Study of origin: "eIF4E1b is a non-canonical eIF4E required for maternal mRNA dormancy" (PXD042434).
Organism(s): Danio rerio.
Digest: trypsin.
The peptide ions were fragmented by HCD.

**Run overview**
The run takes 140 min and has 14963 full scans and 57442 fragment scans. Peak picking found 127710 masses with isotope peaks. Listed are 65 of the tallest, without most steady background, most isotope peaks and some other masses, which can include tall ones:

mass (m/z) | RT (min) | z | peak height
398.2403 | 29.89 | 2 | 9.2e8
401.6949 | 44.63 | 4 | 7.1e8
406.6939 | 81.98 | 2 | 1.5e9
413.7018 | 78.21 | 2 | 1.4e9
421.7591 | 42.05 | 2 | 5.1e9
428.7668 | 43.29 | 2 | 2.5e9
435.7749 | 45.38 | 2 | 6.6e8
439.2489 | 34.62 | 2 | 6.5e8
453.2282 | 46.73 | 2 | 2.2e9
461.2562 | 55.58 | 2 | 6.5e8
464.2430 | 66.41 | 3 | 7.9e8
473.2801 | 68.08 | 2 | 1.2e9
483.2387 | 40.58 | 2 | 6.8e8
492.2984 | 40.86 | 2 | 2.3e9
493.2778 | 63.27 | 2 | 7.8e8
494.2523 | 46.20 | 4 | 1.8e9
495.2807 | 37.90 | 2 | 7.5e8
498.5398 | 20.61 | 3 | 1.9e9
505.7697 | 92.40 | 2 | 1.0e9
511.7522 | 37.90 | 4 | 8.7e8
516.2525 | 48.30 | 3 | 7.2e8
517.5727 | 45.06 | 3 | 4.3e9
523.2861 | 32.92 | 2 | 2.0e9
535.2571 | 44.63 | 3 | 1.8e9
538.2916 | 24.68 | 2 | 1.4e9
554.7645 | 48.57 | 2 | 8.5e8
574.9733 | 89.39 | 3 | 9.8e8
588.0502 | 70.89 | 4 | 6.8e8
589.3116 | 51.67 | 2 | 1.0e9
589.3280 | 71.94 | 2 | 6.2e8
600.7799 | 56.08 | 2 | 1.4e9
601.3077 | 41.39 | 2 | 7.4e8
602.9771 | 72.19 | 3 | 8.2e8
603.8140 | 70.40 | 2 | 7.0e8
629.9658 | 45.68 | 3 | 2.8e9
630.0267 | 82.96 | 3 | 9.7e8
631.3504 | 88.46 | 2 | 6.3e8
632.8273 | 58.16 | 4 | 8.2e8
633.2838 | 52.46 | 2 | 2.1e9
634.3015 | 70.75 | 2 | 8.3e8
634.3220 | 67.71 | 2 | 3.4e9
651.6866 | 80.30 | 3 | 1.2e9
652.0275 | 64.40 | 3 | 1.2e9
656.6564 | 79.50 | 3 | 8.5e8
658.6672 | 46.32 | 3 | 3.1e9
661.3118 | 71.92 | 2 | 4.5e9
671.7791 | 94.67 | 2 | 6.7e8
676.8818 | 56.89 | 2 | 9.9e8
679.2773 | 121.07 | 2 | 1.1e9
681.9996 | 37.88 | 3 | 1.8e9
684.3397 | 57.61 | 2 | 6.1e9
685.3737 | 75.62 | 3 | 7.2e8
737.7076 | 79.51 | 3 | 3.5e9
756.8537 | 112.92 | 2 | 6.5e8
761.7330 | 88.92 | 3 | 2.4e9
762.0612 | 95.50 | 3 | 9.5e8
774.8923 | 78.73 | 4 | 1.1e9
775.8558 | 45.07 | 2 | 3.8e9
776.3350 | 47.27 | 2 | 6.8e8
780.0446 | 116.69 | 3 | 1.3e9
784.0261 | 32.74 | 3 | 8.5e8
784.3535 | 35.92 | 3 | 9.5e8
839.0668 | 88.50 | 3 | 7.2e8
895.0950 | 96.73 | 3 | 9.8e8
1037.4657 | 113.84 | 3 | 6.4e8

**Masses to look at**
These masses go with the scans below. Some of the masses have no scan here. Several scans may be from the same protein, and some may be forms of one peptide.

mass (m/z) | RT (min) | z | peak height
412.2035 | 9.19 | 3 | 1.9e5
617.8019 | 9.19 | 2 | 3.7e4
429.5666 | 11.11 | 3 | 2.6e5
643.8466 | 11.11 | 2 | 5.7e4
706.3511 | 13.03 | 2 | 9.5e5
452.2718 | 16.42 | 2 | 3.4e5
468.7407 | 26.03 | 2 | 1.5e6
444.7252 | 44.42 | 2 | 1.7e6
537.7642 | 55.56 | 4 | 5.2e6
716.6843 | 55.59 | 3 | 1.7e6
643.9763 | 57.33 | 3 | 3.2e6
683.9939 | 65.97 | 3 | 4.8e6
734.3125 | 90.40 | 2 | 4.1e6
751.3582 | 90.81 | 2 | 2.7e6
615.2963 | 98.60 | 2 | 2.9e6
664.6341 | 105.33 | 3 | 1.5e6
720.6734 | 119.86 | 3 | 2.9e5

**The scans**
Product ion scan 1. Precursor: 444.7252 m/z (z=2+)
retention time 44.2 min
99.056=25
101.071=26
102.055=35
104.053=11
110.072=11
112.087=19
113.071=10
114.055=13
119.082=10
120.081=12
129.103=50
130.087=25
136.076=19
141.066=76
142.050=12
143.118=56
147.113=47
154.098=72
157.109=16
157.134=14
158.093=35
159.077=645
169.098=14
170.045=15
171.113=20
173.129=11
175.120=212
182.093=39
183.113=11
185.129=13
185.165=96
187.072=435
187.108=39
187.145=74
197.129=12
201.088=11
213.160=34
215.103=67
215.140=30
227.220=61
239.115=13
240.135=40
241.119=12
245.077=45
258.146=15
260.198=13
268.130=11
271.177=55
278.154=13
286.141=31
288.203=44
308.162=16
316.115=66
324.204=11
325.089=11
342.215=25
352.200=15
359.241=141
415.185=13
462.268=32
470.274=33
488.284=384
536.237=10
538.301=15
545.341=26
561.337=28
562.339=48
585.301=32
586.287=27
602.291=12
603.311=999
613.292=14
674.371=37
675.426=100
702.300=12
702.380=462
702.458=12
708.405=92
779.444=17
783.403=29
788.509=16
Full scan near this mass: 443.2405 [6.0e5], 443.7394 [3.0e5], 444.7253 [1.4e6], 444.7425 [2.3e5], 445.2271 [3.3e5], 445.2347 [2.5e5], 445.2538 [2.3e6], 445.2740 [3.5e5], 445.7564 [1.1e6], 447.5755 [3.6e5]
Proposed sequence: DAVDEALR
Confidence in the match: probable, 95%
Source protein: F-actin-capping protein subunit alpha (capza1a, Q7ZUR4)
Peak annotations: 102.055 = imm. E; 112.087 = imm. R-NH3; 143.118 = internal AV-CO; 157.109 = y1-H2O; 157.134 = internal AL-CO; 158.093 = y1-NH3; 159.077 = a2; 171.113 = internal AV; 175.120 = y1; 185.129 = internal AL; 187.072 = b2; 187.108 = internal VD-CO; 201.088 = internal EA; 215.103 = internal VD; 245.077 = internal DE; 258.146 = a3; 268.130 = b3-H2O; 271.177 = y2-NH3; 286.141 = b3; 288.203 = y2; 316.115 = internal DEA; 342.215 = y3-NH3; 359.241 = y3; 415.185 = internal AVDE; 470.274 = y4-H2O; 488.284 = y4; 585.301 = y5-H2O; 586.287 = y5-NH3; 603.311 = y5; 702.380 = y6

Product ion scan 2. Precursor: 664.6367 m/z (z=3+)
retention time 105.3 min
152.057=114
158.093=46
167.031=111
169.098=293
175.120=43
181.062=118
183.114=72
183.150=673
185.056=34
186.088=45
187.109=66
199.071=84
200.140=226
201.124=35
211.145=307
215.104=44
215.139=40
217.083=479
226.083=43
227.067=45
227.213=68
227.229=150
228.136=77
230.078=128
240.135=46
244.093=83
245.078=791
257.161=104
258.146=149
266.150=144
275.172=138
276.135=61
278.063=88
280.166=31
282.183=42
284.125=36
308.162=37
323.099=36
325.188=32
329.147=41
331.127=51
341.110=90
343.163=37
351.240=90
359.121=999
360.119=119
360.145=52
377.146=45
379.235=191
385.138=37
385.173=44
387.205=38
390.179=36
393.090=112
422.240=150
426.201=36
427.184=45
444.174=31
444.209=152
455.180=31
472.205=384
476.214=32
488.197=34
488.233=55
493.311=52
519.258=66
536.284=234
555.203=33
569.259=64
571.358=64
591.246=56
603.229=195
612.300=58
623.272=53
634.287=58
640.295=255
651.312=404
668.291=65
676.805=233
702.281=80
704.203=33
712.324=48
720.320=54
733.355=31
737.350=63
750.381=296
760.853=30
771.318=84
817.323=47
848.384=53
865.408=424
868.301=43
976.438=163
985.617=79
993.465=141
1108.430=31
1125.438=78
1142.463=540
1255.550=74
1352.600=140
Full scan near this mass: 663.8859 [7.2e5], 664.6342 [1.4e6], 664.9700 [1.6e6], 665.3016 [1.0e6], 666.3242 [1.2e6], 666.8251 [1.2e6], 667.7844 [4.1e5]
Proposed sequence: DENLPAPIC[+45.9877]QDVDNFQK
Confidence in the match: probable, 90%
Source protein: Nucleoporin p58/p45 isoform X1 (nup58, A0AC58IQ05)
Peak annotations: 169.098 = internal PA; 183.150 = internal LP-CO; 187.109 = internal DV-CO; 200.140 = internal NL-CO; 211.145 = internal LP; 215.104 = internal DV; 217.083 = a2; 226.083 = internal EN-H2O; 227.067 = b2-H2O; 228.136 = internal NL; 230.078 = internal DN; 244.093 = internal EN; 245.078 = b2; 257.161 = y2-H2O; 258.146 = y2-NH3; 266.150 = internal PAP; 275.172 = y2; 276.135 = internal FQ; 278.063 = internal C[+45.9877]Q; 282.183 = internal LPA; 325.188 = internal NLP; 329.147 = internal VDN; 331.127 = a3; 341.110 = b3-H2O; 343.163 = internal QDV; 359.121 = b3; 360.145 = internal PIC[+45.9877]; 377.146 = internal DNF; 379.235 = internal LPAP; 390.179 = internal NFQ; 393.090 = internal C[+45.9877]QD; 422.240 = y3; 444.174 = internal DVDN; 444.209 = a4; 455.180 = b4-NH3; 472.205 = b4; 476.214 = internal VDNF; 488.197 = internal PIC[+45.9877]Q; 488.233 = y8-H2O++; 519.258 = y4-NH3; 536.284 = y4; 569.259 = b5; 603.229 = internal PIC[+45.9877]QD; 612.300 = a6; 623.272 = b6-NH3; 634.287 = y5-NH3; 640.295 = b6; 651.312 = y5; 668.291 = y11-NH3++; 676.805 = y11++; 712.324 = y12++; 720.320 = b7-NH3; 733.355 = y6-NH3; 737.350 = b7; 750.381 = y6; 760.853 = y13++; 848.384 = y7-NH3; 865.408 = y7; 976.438 = y8-NH3; 993.465 = y8; 1125.438 = y9-NH3; 1142.463 = y9; 1255.550 = y10; 1352.600 = y11

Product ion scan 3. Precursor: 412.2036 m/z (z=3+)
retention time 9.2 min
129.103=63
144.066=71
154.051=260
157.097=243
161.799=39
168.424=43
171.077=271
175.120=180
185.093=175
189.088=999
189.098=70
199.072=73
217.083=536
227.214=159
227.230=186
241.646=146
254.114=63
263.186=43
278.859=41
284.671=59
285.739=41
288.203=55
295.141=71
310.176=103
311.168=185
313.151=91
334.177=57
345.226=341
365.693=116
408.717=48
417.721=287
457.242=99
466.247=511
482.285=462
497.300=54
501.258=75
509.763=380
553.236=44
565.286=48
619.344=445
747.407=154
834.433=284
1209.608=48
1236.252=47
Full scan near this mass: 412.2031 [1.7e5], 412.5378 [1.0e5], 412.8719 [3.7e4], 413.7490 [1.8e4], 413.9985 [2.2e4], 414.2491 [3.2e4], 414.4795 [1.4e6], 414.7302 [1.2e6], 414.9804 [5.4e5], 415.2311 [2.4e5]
Proposed sequence: SESPSQHHGIR
Confidence in the match: secure, 99%
Source protein: WD repeat and coiled-coil-containing protein (wdcp, Q5RFV8)
Peak annotations: 157.097 = internal SP-CO; 175.120 = y1; 185.093 = internal SP; 189.088 = a2; 199.072 = b2-H2O; 217.083 = b2; 241.646 = y4++; 288.203 = y2; 295.141 = internal PSQ-H2O; 310.176 = y5++; 311.168 = y8+++; 313.151 = internal PSQ; 345.226 = y3; 365.693 = y6-NH3++; 408.717 = y7-H2O++; 417.721 = y7++; 457.242 = y8-H2O++; 466.247 = y8++; 482.285 = y4; 509.763 = y9++; 565.286 = y10-H2O++; 619.344 = y5; 747.407 = y6; 834.433 = y7

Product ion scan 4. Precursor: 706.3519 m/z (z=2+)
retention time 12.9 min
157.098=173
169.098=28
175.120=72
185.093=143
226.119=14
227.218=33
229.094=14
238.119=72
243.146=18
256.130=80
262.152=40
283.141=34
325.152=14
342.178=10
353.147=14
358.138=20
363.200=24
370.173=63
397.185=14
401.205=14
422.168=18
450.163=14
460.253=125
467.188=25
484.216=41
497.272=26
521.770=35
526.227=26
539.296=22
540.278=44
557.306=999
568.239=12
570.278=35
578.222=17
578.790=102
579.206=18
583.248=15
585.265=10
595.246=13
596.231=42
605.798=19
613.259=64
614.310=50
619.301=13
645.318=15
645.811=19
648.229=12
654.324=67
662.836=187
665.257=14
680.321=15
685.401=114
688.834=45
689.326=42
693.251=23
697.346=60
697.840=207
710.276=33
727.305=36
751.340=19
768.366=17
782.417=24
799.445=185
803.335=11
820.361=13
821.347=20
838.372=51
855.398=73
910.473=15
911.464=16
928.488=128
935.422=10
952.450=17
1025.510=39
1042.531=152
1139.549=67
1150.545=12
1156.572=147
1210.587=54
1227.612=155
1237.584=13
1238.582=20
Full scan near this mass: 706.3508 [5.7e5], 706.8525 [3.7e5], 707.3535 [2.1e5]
Proposed sequence: no peptide assigned

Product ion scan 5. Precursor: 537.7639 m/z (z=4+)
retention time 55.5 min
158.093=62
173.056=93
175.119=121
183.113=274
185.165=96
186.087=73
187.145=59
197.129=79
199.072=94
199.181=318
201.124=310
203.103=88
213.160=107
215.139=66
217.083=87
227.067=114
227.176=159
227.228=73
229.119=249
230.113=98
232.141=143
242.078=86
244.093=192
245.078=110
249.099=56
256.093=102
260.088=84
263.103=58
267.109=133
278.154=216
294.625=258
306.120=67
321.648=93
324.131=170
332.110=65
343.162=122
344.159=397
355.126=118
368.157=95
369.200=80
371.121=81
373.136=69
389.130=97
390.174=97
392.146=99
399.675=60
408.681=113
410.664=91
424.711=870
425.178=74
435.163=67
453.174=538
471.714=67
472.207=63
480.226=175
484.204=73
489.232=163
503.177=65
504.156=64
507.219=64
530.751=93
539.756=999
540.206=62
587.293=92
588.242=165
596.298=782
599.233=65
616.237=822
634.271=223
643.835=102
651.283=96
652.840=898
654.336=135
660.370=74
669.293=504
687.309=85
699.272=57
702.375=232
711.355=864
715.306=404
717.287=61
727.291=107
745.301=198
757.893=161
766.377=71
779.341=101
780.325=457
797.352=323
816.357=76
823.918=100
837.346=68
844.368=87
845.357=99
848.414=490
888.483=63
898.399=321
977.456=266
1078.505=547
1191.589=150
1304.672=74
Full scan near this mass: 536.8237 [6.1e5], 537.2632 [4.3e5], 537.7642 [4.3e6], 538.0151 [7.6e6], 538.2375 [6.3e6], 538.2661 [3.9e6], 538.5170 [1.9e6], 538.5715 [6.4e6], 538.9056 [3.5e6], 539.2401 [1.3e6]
Proposed sequence: LDGSEDQVLITEHGDLGHGR
Confidence in the match: secure, 99%
Source protein: F-actin-capping protein subunit alpha (capza1a, Q7ZUR4)
Peak annotations: 158.093 = y1-NH3; 173.056 = internal DG; 175.119 = y1; 185.165 = internal VL-CO; 187.145 = internal IT-CO; 197.129 = internal IT-H2O; 199.072 = internal SE-H2O; 199.181 = internal LI-CO; 201.124 = a2; 213.160 = internal VL; 215.139 = internal IT; 217.083 = internal SE; 227.067 = internal ED-H2O; 227.176 = internal LI; 229.119 = b2; 232.141 = y2; 242.078 = internal DGS-H2O; 244.093 = internal DQ; 245.078 = internal ED; 249.099 = internal EH-H2O; 260.088 = internal DGS; 267.109 = internal EH; 332.110 = internal SED; 343.162 = internal DQV; 355.126 = internal EDQ-H2O; 368.157 = internal TEH; 369.200 = y3; 373.136 = internal EDQ; 389.130 = internal DGSE; 424.711 = y8++; 425.178 = internal TEHG; 472.207 = internal EDQV; 480.226 = y9-H2O++; 484.204 = b5-H2O; 489.232 = y9++; 530.751 = y10-H2O++; 539.756 = y10++; 587.293 = y11-H2O++; 596.298 = y11++; 599.233 = b6-H2O; 643.835 = y12-H2O++; 652.840 = y12++; 654.336 = y6; 702.375 = y13++; 711.355 = y7; 727.291 = b7-H2O; 745.301 = b7; 757.893 = y14-NH3++; 823.918 = y15++; 844.368 = b8; 848.414 = y8; 977.456 = y9; 1078.505 = y10; 1191.589 = y11; 1304.672 = y12
Apparently also in the isolation window: ADHEYVTQEDFMK (3+), giving 278.154 = y2; 324.131 = b3; 453.174 = b4; 616.237 = b5; 669.293 = y5; 715.306 = b6; 797.352 = y6; 816.357 = b7; 898.399 = y7

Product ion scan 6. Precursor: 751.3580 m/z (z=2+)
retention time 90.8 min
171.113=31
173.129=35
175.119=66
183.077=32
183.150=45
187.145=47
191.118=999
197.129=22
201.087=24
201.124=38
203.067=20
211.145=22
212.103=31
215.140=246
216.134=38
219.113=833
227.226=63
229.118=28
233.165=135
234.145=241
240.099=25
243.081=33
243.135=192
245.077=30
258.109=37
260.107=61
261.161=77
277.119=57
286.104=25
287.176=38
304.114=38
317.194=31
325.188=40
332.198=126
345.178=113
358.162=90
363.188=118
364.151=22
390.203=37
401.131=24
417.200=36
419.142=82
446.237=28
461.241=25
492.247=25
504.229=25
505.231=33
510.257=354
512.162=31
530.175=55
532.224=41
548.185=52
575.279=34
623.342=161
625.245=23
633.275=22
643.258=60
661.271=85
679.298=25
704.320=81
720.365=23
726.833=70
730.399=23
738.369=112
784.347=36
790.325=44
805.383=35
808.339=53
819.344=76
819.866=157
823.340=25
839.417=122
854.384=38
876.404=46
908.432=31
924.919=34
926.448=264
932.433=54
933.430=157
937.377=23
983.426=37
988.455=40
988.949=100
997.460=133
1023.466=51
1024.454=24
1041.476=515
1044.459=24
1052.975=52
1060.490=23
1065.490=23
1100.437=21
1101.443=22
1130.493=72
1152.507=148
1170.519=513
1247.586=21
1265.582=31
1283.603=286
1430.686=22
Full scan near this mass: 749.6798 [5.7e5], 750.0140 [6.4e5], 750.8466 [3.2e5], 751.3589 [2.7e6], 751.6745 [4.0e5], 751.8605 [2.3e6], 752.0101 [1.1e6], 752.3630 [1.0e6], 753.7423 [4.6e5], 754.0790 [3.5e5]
Proposed sequence: AFLEDSTDIFESK
Confidence in the match: secure, 99%
Source protein: Nucleoporin p58/p45 isoform X1 (nup58, A0AC58IQ05)
Peak annotations: 191.118 = a2; 201.124 = internal DI-CO; 203.067 = internal DS; 215.140 = internal LE-CO; 216.134 = y2-H2O; 219.113 = b2; 229.118 = internal DI; 233.165 = internal FL-CO; 234.145 = y2; 243.135 = internal LE; 245.077 = internal ED; 261.161 = internal FL; 277.119 = internal FE; 286.104 = internal DST-H2O; 304.114 = internal DST; 332.198 = b3; 345.178 = y3-H2O; 358.162 = internal LED; 363.188 = y3; 364.151 = internal FES; 390.203 = internal FLE; 417.200 = internal STDI; 419.142 = internal DSTD; 461.241 = b4; 492.247 = y4-H2O; 505.231 = internal FLED; 510.257 = y4; 623.342 = y5; 738.369 = y6; 839.417 = y7; 908.432 = y8-H2O; 926.448 = y8; 1023.466 = y9-H2O; 1024.454 = y9-NH3; 1041.476 = y9; 1152.507 = y10-H2O; 1170.519 = y10; 1265.582 = y11-H2O; 1283.603 = y11

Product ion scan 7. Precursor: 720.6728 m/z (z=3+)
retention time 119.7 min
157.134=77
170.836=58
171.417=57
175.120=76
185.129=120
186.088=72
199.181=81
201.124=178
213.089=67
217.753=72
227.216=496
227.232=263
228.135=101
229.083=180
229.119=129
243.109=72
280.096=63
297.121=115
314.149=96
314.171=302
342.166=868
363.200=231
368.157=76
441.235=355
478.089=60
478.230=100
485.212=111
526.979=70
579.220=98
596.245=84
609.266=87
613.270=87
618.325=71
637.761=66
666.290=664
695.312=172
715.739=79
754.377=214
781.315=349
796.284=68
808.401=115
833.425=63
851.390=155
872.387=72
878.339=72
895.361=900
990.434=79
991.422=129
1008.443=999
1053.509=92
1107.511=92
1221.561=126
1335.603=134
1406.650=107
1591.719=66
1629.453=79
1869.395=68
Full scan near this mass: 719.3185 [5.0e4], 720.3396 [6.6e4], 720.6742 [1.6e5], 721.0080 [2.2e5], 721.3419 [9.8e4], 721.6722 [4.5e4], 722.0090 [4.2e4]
Proposed sequence: (ac)-ADLVQNAANNVLNDGMDTSR
Confidence in the match: secure, 99%
Source protein: Presenilin-1 (psen1, Q9W6T7)
Peak annotations: 175.120 = y1; 186.088 = internal NA; 201.124 = internal DL-CO; 228.135 = internal VQ; 229.083 = b2; 229.119 = internal DL; 243.109 = internal QN; 314.149 = internal QNA; 314.171 = a3; 342.166 = b3; 363.200 = y3; 441.235 = b4; 478.230 = y4; 609.266 = y5; 666.290 = y6; 695.312 = y13-NH3++; 754.377 = b7; 781.315 = y7; 851.390 = y16-H2O++; 878.339 = y8-NH3; 895.361 = y8; 990.434 = y9-H2O; 991.422 = y9-NH3; 1008.443 = y9; 1053.509 = b10; 1107.511 = y10; 1221.561 = y11; 1335.603 = y12; 1406.650 = y13; 1591.719 = y15

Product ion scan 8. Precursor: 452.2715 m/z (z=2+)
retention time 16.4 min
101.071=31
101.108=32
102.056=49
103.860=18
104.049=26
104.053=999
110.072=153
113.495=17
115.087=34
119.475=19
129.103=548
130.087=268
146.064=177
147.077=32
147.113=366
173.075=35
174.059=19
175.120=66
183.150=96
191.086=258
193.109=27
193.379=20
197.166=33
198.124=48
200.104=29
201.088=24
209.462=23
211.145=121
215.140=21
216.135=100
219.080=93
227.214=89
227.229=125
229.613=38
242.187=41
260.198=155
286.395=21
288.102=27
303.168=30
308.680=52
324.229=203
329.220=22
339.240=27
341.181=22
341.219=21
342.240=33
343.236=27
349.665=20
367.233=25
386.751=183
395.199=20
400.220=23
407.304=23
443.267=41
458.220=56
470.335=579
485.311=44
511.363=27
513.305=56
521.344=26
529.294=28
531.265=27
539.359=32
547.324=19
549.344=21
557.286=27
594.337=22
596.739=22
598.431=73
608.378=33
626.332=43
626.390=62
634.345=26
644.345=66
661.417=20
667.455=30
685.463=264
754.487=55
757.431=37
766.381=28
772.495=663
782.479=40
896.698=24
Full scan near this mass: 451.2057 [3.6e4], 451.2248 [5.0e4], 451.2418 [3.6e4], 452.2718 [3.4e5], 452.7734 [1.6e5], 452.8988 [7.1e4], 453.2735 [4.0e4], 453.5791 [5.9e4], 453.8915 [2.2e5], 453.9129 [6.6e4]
Proposed sequence: MSSKPILK
Confidence in the match: secure, 99%
Source protein: Nucleoporin p58/p45 isoform X1 (nup58, A0AC58IQ05)
Peak annotations: 101.108 = imm. K; 104.053 = imm. M; 129.103 = y1-H2O; 130.087 = y1-NH3; 147.113 = y1; 183.150 = internal PI-CO; 191.086 = a2; 198.124 = internal SK-H2O; 211.145 = internal PI; 216.135 = internal SK; 219.080 = b2; 242.187 = y2-H2O; 260.198 = y2; 288.102 = b3-H2O; 303.168 = internal SSK; 324.229 = internal PIL; 339.240 = internal KPI; 343.236 = y6++; 386.751 = y7++; 400.220 = internal SSKP; 443.267 = precursor-H2O++; 470.335 = y4; 531.265 = b5; 598.431 = y5; 626.332 = b6-H2O; 644.345 = b6; 667.455 = y6-H2O; 685.463 = y6; 754.487 = y7-H2O; 757.431 = b7; 772.495 = y7

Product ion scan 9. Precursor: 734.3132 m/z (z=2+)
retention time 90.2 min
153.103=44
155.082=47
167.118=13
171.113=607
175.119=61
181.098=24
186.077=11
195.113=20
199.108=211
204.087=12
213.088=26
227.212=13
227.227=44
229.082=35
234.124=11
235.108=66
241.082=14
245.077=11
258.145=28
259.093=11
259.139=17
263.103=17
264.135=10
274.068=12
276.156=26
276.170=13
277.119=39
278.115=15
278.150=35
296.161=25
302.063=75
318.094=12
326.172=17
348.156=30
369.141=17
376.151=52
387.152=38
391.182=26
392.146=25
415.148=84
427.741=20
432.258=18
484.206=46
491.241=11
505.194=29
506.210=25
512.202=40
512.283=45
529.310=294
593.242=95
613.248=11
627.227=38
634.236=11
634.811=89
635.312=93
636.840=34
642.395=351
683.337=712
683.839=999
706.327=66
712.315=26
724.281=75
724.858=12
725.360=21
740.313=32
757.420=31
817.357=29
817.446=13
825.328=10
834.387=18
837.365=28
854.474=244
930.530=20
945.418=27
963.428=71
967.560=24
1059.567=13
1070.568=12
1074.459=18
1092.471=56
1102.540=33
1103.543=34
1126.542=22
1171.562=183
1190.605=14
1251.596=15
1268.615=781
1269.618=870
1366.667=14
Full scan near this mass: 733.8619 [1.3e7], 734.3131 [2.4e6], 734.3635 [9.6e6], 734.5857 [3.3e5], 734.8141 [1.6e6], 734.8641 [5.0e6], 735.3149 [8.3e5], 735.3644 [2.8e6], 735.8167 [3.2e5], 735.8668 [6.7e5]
Proposed sequence: (ac)-ADFEEQLSDDEK
Confidence in the match: probable, 90%
Source protein: F-actin-capping protein subunit alpha (capza1a, Q7ZUR4)
Peak annotations: 229.082 = b2; 258.145 = y2-H2O; 276.156 = y2; 348.156 = a3; 376.151 = b3; 391.182 = y3; 505.194 = b4; 506.210 = y4; 593.242 = y5; 634.236 = b5; 706.327 = y6; 817.357 = y7-NH3; 834.387 = y7; 945.418 = y8-H2O; 963.428 = y8; 1074.459 = y9-H2O; 1092.471 = y9

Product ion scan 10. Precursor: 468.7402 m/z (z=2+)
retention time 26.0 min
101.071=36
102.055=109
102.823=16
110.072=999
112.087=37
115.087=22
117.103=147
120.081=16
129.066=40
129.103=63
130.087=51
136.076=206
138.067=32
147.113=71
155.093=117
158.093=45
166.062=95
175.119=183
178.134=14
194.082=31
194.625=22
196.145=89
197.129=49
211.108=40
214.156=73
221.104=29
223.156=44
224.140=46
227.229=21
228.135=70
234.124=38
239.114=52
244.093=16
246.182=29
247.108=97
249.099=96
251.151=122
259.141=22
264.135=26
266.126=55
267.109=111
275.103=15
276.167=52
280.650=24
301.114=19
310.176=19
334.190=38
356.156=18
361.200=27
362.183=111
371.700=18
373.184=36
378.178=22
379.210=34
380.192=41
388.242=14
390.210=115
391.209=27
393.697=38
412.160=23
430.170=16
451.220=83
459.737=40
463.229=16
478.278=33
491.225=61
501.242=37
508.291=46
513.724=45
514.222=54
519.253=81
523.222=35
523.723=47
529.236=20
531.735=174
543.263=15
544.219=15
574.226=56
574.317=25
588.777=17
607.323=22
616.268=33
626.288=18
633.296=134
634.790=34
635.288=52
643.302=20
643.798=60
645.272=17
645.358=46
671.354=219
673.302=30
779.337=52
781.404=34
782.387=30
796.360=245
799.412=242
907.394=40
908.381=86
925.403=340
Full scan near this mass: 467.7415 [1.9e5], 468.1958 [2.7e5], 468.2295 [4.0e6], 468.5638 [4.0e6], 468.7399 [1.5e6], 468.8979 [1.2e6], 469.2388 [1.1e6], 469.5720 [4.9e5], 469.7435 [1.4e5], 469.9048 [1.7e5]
Proposed sequence: HQYLGYR
Confidence in the match: probable, 95%
Source protein: Nucleoporin p58/p45 isoform X1 (nup58, A0AC58IQ05)
Peak annotations: 101.071 = imm. Q; 110.072 = imm. H; 112.087 = imm. R-NH3; 136.076 = imm. Y; 158.093 = y1-NH3; 175.119 = y1; 249.099 = b2-NH3; 266.126 = b2; 378.178 = y3-NH3; 412.160 = b3-NH3; 459.737 = precursor-H2O++; 508.291 = y4; 671.354 = y5; 782.387 = y6-NH3; 799.412 = y6
Apparently also in the isolation window: VQIHEYNENTR (3+), giving 228.135 = b2; 276.167 = y2; 390.210 = y3; 478.278 = b4; 519.253 = y4; 607.323 = b5; 633.296 = y5; 796.360 = y6; 925.403 = y7

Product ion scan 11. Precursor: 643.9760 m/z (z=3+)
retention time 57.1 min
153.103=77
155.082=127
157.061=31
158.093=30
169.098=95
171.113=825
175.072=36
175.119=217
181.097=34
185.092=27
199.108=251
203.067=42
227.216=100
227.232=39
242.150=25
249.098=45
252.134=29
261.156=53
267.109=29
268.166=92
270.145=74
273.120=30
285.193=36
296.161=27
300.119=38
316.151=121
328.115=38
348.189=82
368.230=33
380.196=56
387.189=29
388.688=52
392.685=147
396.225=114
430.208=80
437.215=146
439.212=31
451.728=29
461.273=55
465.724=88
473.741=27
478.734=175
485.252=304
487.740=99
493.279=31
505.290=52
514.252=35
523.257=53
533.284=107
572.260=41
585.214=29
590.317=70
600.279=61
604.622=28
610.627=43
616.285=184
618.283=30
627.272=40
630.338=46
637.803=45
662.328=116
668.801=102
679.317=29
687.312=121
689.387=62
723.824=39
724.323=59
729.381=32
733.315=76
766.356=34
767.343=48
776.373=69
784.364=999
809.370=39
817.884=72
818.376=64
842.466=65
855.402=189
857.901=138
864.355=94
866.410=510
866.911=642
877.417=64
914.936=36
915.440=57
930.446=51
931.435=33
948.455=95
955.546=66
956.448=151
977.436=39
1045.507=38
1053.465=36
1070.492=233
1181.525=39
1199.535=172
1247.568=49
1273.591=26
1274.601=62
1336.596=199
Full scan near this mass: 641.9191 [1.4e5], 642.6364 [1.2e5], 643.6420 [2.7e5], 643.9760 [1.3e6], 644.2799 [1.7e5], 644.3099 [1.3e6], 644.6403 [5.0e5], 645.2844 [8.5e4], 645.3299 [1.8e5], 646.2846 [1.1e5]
Proposed sequence: TPPGLQHENTAPSDYFR
Confidence in the match: secure, 99%
Source protein: Nucleoporin p58/p45 isoform X1 (nup58, A0AC58IQ05)
Peak annotations: 155.082 = internal PG; 158.093 = y1-NH3; 169.098 = internal AP; 171.113 = a2; 175.072 = internal SD-CO; 175.119 = y1; 181.097 = b2-H2O; 185.092 = internal PS; 199.108 = b2; 203.067 = internal SD; 242.150 = internal LQ; 249.098 = internal HE-H2O; 252.134 = internal PPG; 267.109 = internal HE; 268.166 = a3; 270.145 = internal TAP; 296.161 = b3; 300.119 = internal PSD; 392.685 = y6++; 396.225 = internal PGLQ; 485.252 = y3; 487.740 = b9++; 493.279 = internal PPGLQ; 533.284 = internal PGLQH; 600.279 = y4; 630.338 = internal PPGLQH; 662.328 = internal PGLQHE; 668.801 = y11++; 687.312 = y5; 723.824 = y12-H2O++; 724.323 = y12-NH3++; 766.356 = y6-H2O; 767.343 = y6-NH3; 784.364 = y6; 809.370 = y14-NH3++; 817.884 = y14++; 855.402 = y7; 857.901 = y15-NH3++; 866.410 = y15++; 866.911 = y15++ M+1; 914.936 = y16++; 915.440 = y16++ M+1; 956.448 = y8; 1053.465 = y9-NH3; 1070.492 = y9; 1181.525 = y10-H2O; 1199.535 = y10; 1336.596 = y11

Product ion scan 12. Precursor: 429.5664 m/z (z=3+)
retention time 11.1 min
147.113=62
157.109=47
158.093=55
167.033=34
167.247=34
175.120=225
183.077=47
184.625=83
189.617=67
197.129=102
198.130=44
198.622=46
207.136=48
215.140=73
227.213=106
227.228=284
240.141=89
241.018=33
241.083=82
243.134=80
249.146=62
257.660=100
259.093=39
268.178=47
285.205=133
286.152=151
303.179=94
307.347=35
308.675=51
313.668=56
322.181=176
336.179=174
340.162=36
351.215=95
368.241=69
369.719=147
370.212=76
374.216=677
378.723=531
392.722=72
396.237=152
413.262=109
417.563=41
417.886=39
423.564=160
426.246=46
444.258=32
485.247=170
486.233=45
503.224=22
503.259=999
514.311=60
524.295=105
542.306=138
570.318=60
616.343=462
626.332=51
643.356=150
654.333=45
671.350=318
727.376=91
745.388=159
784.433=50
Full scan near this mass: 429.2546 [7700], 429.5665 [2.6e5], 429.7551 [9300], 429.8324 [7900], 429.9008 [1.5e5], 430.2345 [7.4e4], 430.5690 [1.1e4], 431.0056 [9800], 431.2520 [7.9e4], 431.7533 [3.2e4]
Proposed sequence: RKQEELEAQR
Confidence in the match: secure, 99%
Source protein: GRB10-interacting GYF protein 2 (gigyf2, Q4KME6)
Peak annotations: 157.109 = y1-H2O; 158.093 = y1-NH3; 175.120 = y1; 198.130 = b3-H2O++; 198.622 = b3-NH3++; 207.136 = b3++; 215.140 = internal EL-CO; 241.083 = internal EE-H2O; 243.134 = internal EL; 259.093 = internal EE; 268.178 = b2-NH3; 285.205 = b2; 286.152 = y2-NH3; 303.179 = y2; 308.675 = y5++; 336.179 = b5++; 374.216 = y3; 392.722 = b6++; 396.237 = b3-NH3; 413.262 = b3; 423.564 = precursor-H2O+++; 485.247 = y4-H2O; 486.233 = y4-NH3; 503.259 = y4; 514.311 = a4; 524.295 = b4-H2O; 542.306 = b4; 616.343 = y5; 643.356 = a5; 671.350 = b5; 727.376 = y6-H2O; 745.388 = y6; 784.433 = b6

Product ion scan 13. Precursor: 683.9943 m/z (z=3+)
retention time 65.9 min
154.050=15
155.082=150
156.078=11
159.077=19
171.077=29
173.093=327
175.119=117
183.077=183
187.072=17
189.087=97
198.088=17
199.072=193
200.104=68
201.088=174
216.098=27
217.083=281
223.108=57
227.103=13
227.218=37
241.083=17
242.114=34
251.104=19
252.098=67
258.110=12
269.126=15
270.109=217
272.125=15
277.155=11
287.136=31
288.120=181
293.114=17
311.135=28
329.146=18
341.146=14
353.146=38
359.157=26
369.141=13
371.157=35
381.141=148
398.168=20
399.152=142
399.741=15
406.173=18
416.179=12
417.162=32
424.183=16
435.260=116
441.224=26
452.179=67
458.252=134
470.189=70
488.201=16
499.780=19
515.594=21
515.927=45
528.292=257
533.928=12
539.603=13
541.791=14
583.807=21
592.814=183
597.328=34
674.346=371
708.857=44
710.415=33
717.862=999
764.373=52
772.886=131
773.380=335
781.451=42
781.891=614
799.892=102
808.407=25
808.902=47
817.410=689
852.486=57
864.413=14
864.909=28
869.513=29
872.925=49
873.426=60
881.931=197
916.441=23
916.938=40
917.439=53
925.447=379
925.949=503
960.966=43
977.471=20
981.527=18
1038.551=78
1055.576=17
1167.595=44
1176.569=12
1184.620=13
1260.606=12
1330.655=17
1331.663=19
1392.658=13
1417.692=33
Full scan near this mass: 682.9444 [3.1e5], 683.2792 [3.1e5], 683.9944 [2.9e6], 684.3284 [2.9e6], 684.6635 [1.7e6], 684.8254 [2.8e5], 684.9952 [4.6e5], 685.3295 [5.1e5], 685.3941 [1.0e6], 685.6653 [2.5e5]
Proposed sequence: EASEAQSYEGEAALRPWR
Confidence in the match: secure, 99%
Source protein: F-actin-capping protein subunit alpha (capza1a, Q7ZUR4)
Peak annotations: 159.077 = internal AS; 173.093 = a2; 175.119 = y1; 183.077 = b2-H2O; 187.072 = internal EG; 189.087 = internal SE-CO; 198.088 = internal QS-H2O; 199.072 = internal SE-H2O; 200.104 = internal AQ; 201.088 = b2; 216.098 = internal QS; 217.083 = internal SE; 223.108 = internal SY-CO; 251.104 = internal SY; 258.110 = internal GEA; 269.126 = internal AQS-H2O; 270.109 = b3-H2O; 272.125 = internal EAA; 287.136 = internal AQS; 288.120 = b3; 293.114 = internal YE; 311.135 = internal EAQ-H2O; 329.146 = internal EAQ; 359.157 = internal ASEA; 399.152 = b4-H2O; 399.741 = y6++; 416.179 = internal SEAQ; 417.162 = b4; 435.260 = y7++; 441.224 = y3-NH3; 458.252 = y3; 470.189 = b5-H2O; 488.201 = b5; 499.780 = y8++; 528.292 = y9++; 583.807 = y10-H2O++; 592.814 = y10++; 597.328 = y4-NH3; 674.346 = y11++; 708.857 = y12-H2O++; 710.415 = y5-NH3; 717.862 = y12++; 772.886 = y13-H2O++; 773.380 = y13-NH3++; 781.451 = y6-NH3; 781.891 = y13++; 808.407 = y14-H2O++; 808.902 = y14-NH3++; 817.410 = y14++; 852.486 = y7-NH3; 869.513 = y7; 872.925 = y15-H2O++; 873.426 = y15-H2O++ M+1; 881.931 = y15++; 916.441 = y16-H2O++; 916.938 = y16-NH3++; 917.439 = y16-NH3++ M+1; 925.447 = y16++; 925.949 = y16++ M+1; 960.966 = y17++; 981.527 = y8-NH3; 1038.551 = y9-NH3; 1055.576 = y9; 1167.595 = y10-NH3; 1184.620 = y10; 1330.655 = y11-NH3; 1331.663 = y11-NH3 M+1; 1417.692 = y12-NH3

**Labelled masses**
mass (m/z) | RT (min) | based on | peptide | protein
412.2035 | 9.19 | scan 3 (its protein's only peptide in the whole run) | SESPSQHHGIR | wdcp (rests on one peptide)
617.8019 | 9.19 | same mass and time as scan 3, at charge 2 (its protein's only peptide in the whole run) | SESPSQHHGIR | wdcp (rests on one peptide)
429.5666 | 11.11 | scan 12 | RKQEELEAQR | gigyf2
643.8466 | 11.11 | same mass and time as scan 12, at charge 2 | RKQEELEAQR | gigyf2
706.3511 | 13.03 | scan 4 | unknown | -
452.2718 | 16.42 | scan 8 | MSSKPILK | nup58
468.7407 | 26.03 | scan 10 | HQYLGYR | nup58
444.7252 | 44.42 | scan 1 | DAVDEALR | capza1a
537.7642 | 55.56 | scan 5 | LDGSEDQVLITEHGDLGHGR | capza1a
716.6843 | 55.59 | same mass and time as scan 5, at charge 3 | LDGSEDQVLITEHGDLGHGR | capza1a
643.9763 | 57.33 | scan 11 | TPPGLQHENTAPSDYFR | nup58
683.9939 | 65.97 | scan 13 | EASEAQSYEGEAALRPWR | capza1a
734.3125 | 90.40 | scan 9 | (ac)-ADFEEQLSDDEK | capza1a
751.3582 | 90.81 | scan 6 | AFLEDSTDIFESK | nup58
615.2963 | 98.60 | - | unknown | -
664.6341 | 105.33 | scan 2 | DENLPAPIC[+45.9877]QDVDNFQK | nup58
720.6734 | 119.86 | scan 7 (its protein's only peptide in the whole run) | (ac)-ADLVQNAANNVLNDGMDTSR | psen1 (rests on one peptide)

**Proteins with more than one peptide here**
- Scans 1, 5, 9 and 13: 4 peptides of F-actin-capping protein subunit alpha (capza1a, Q7ZUR4). These scans cover residues 2-13, 67-86 and 104-129 of its 286 residues.
- Scans 2, 6, 8, 10 and 11: 5 peptides of Nucleoporin p58/p45 isoform X1 (nup58, A0AC58IQ05). These scans cover residues 250-266, 281-288, 337-353, 421-427 and 429-441 of its 600 residues.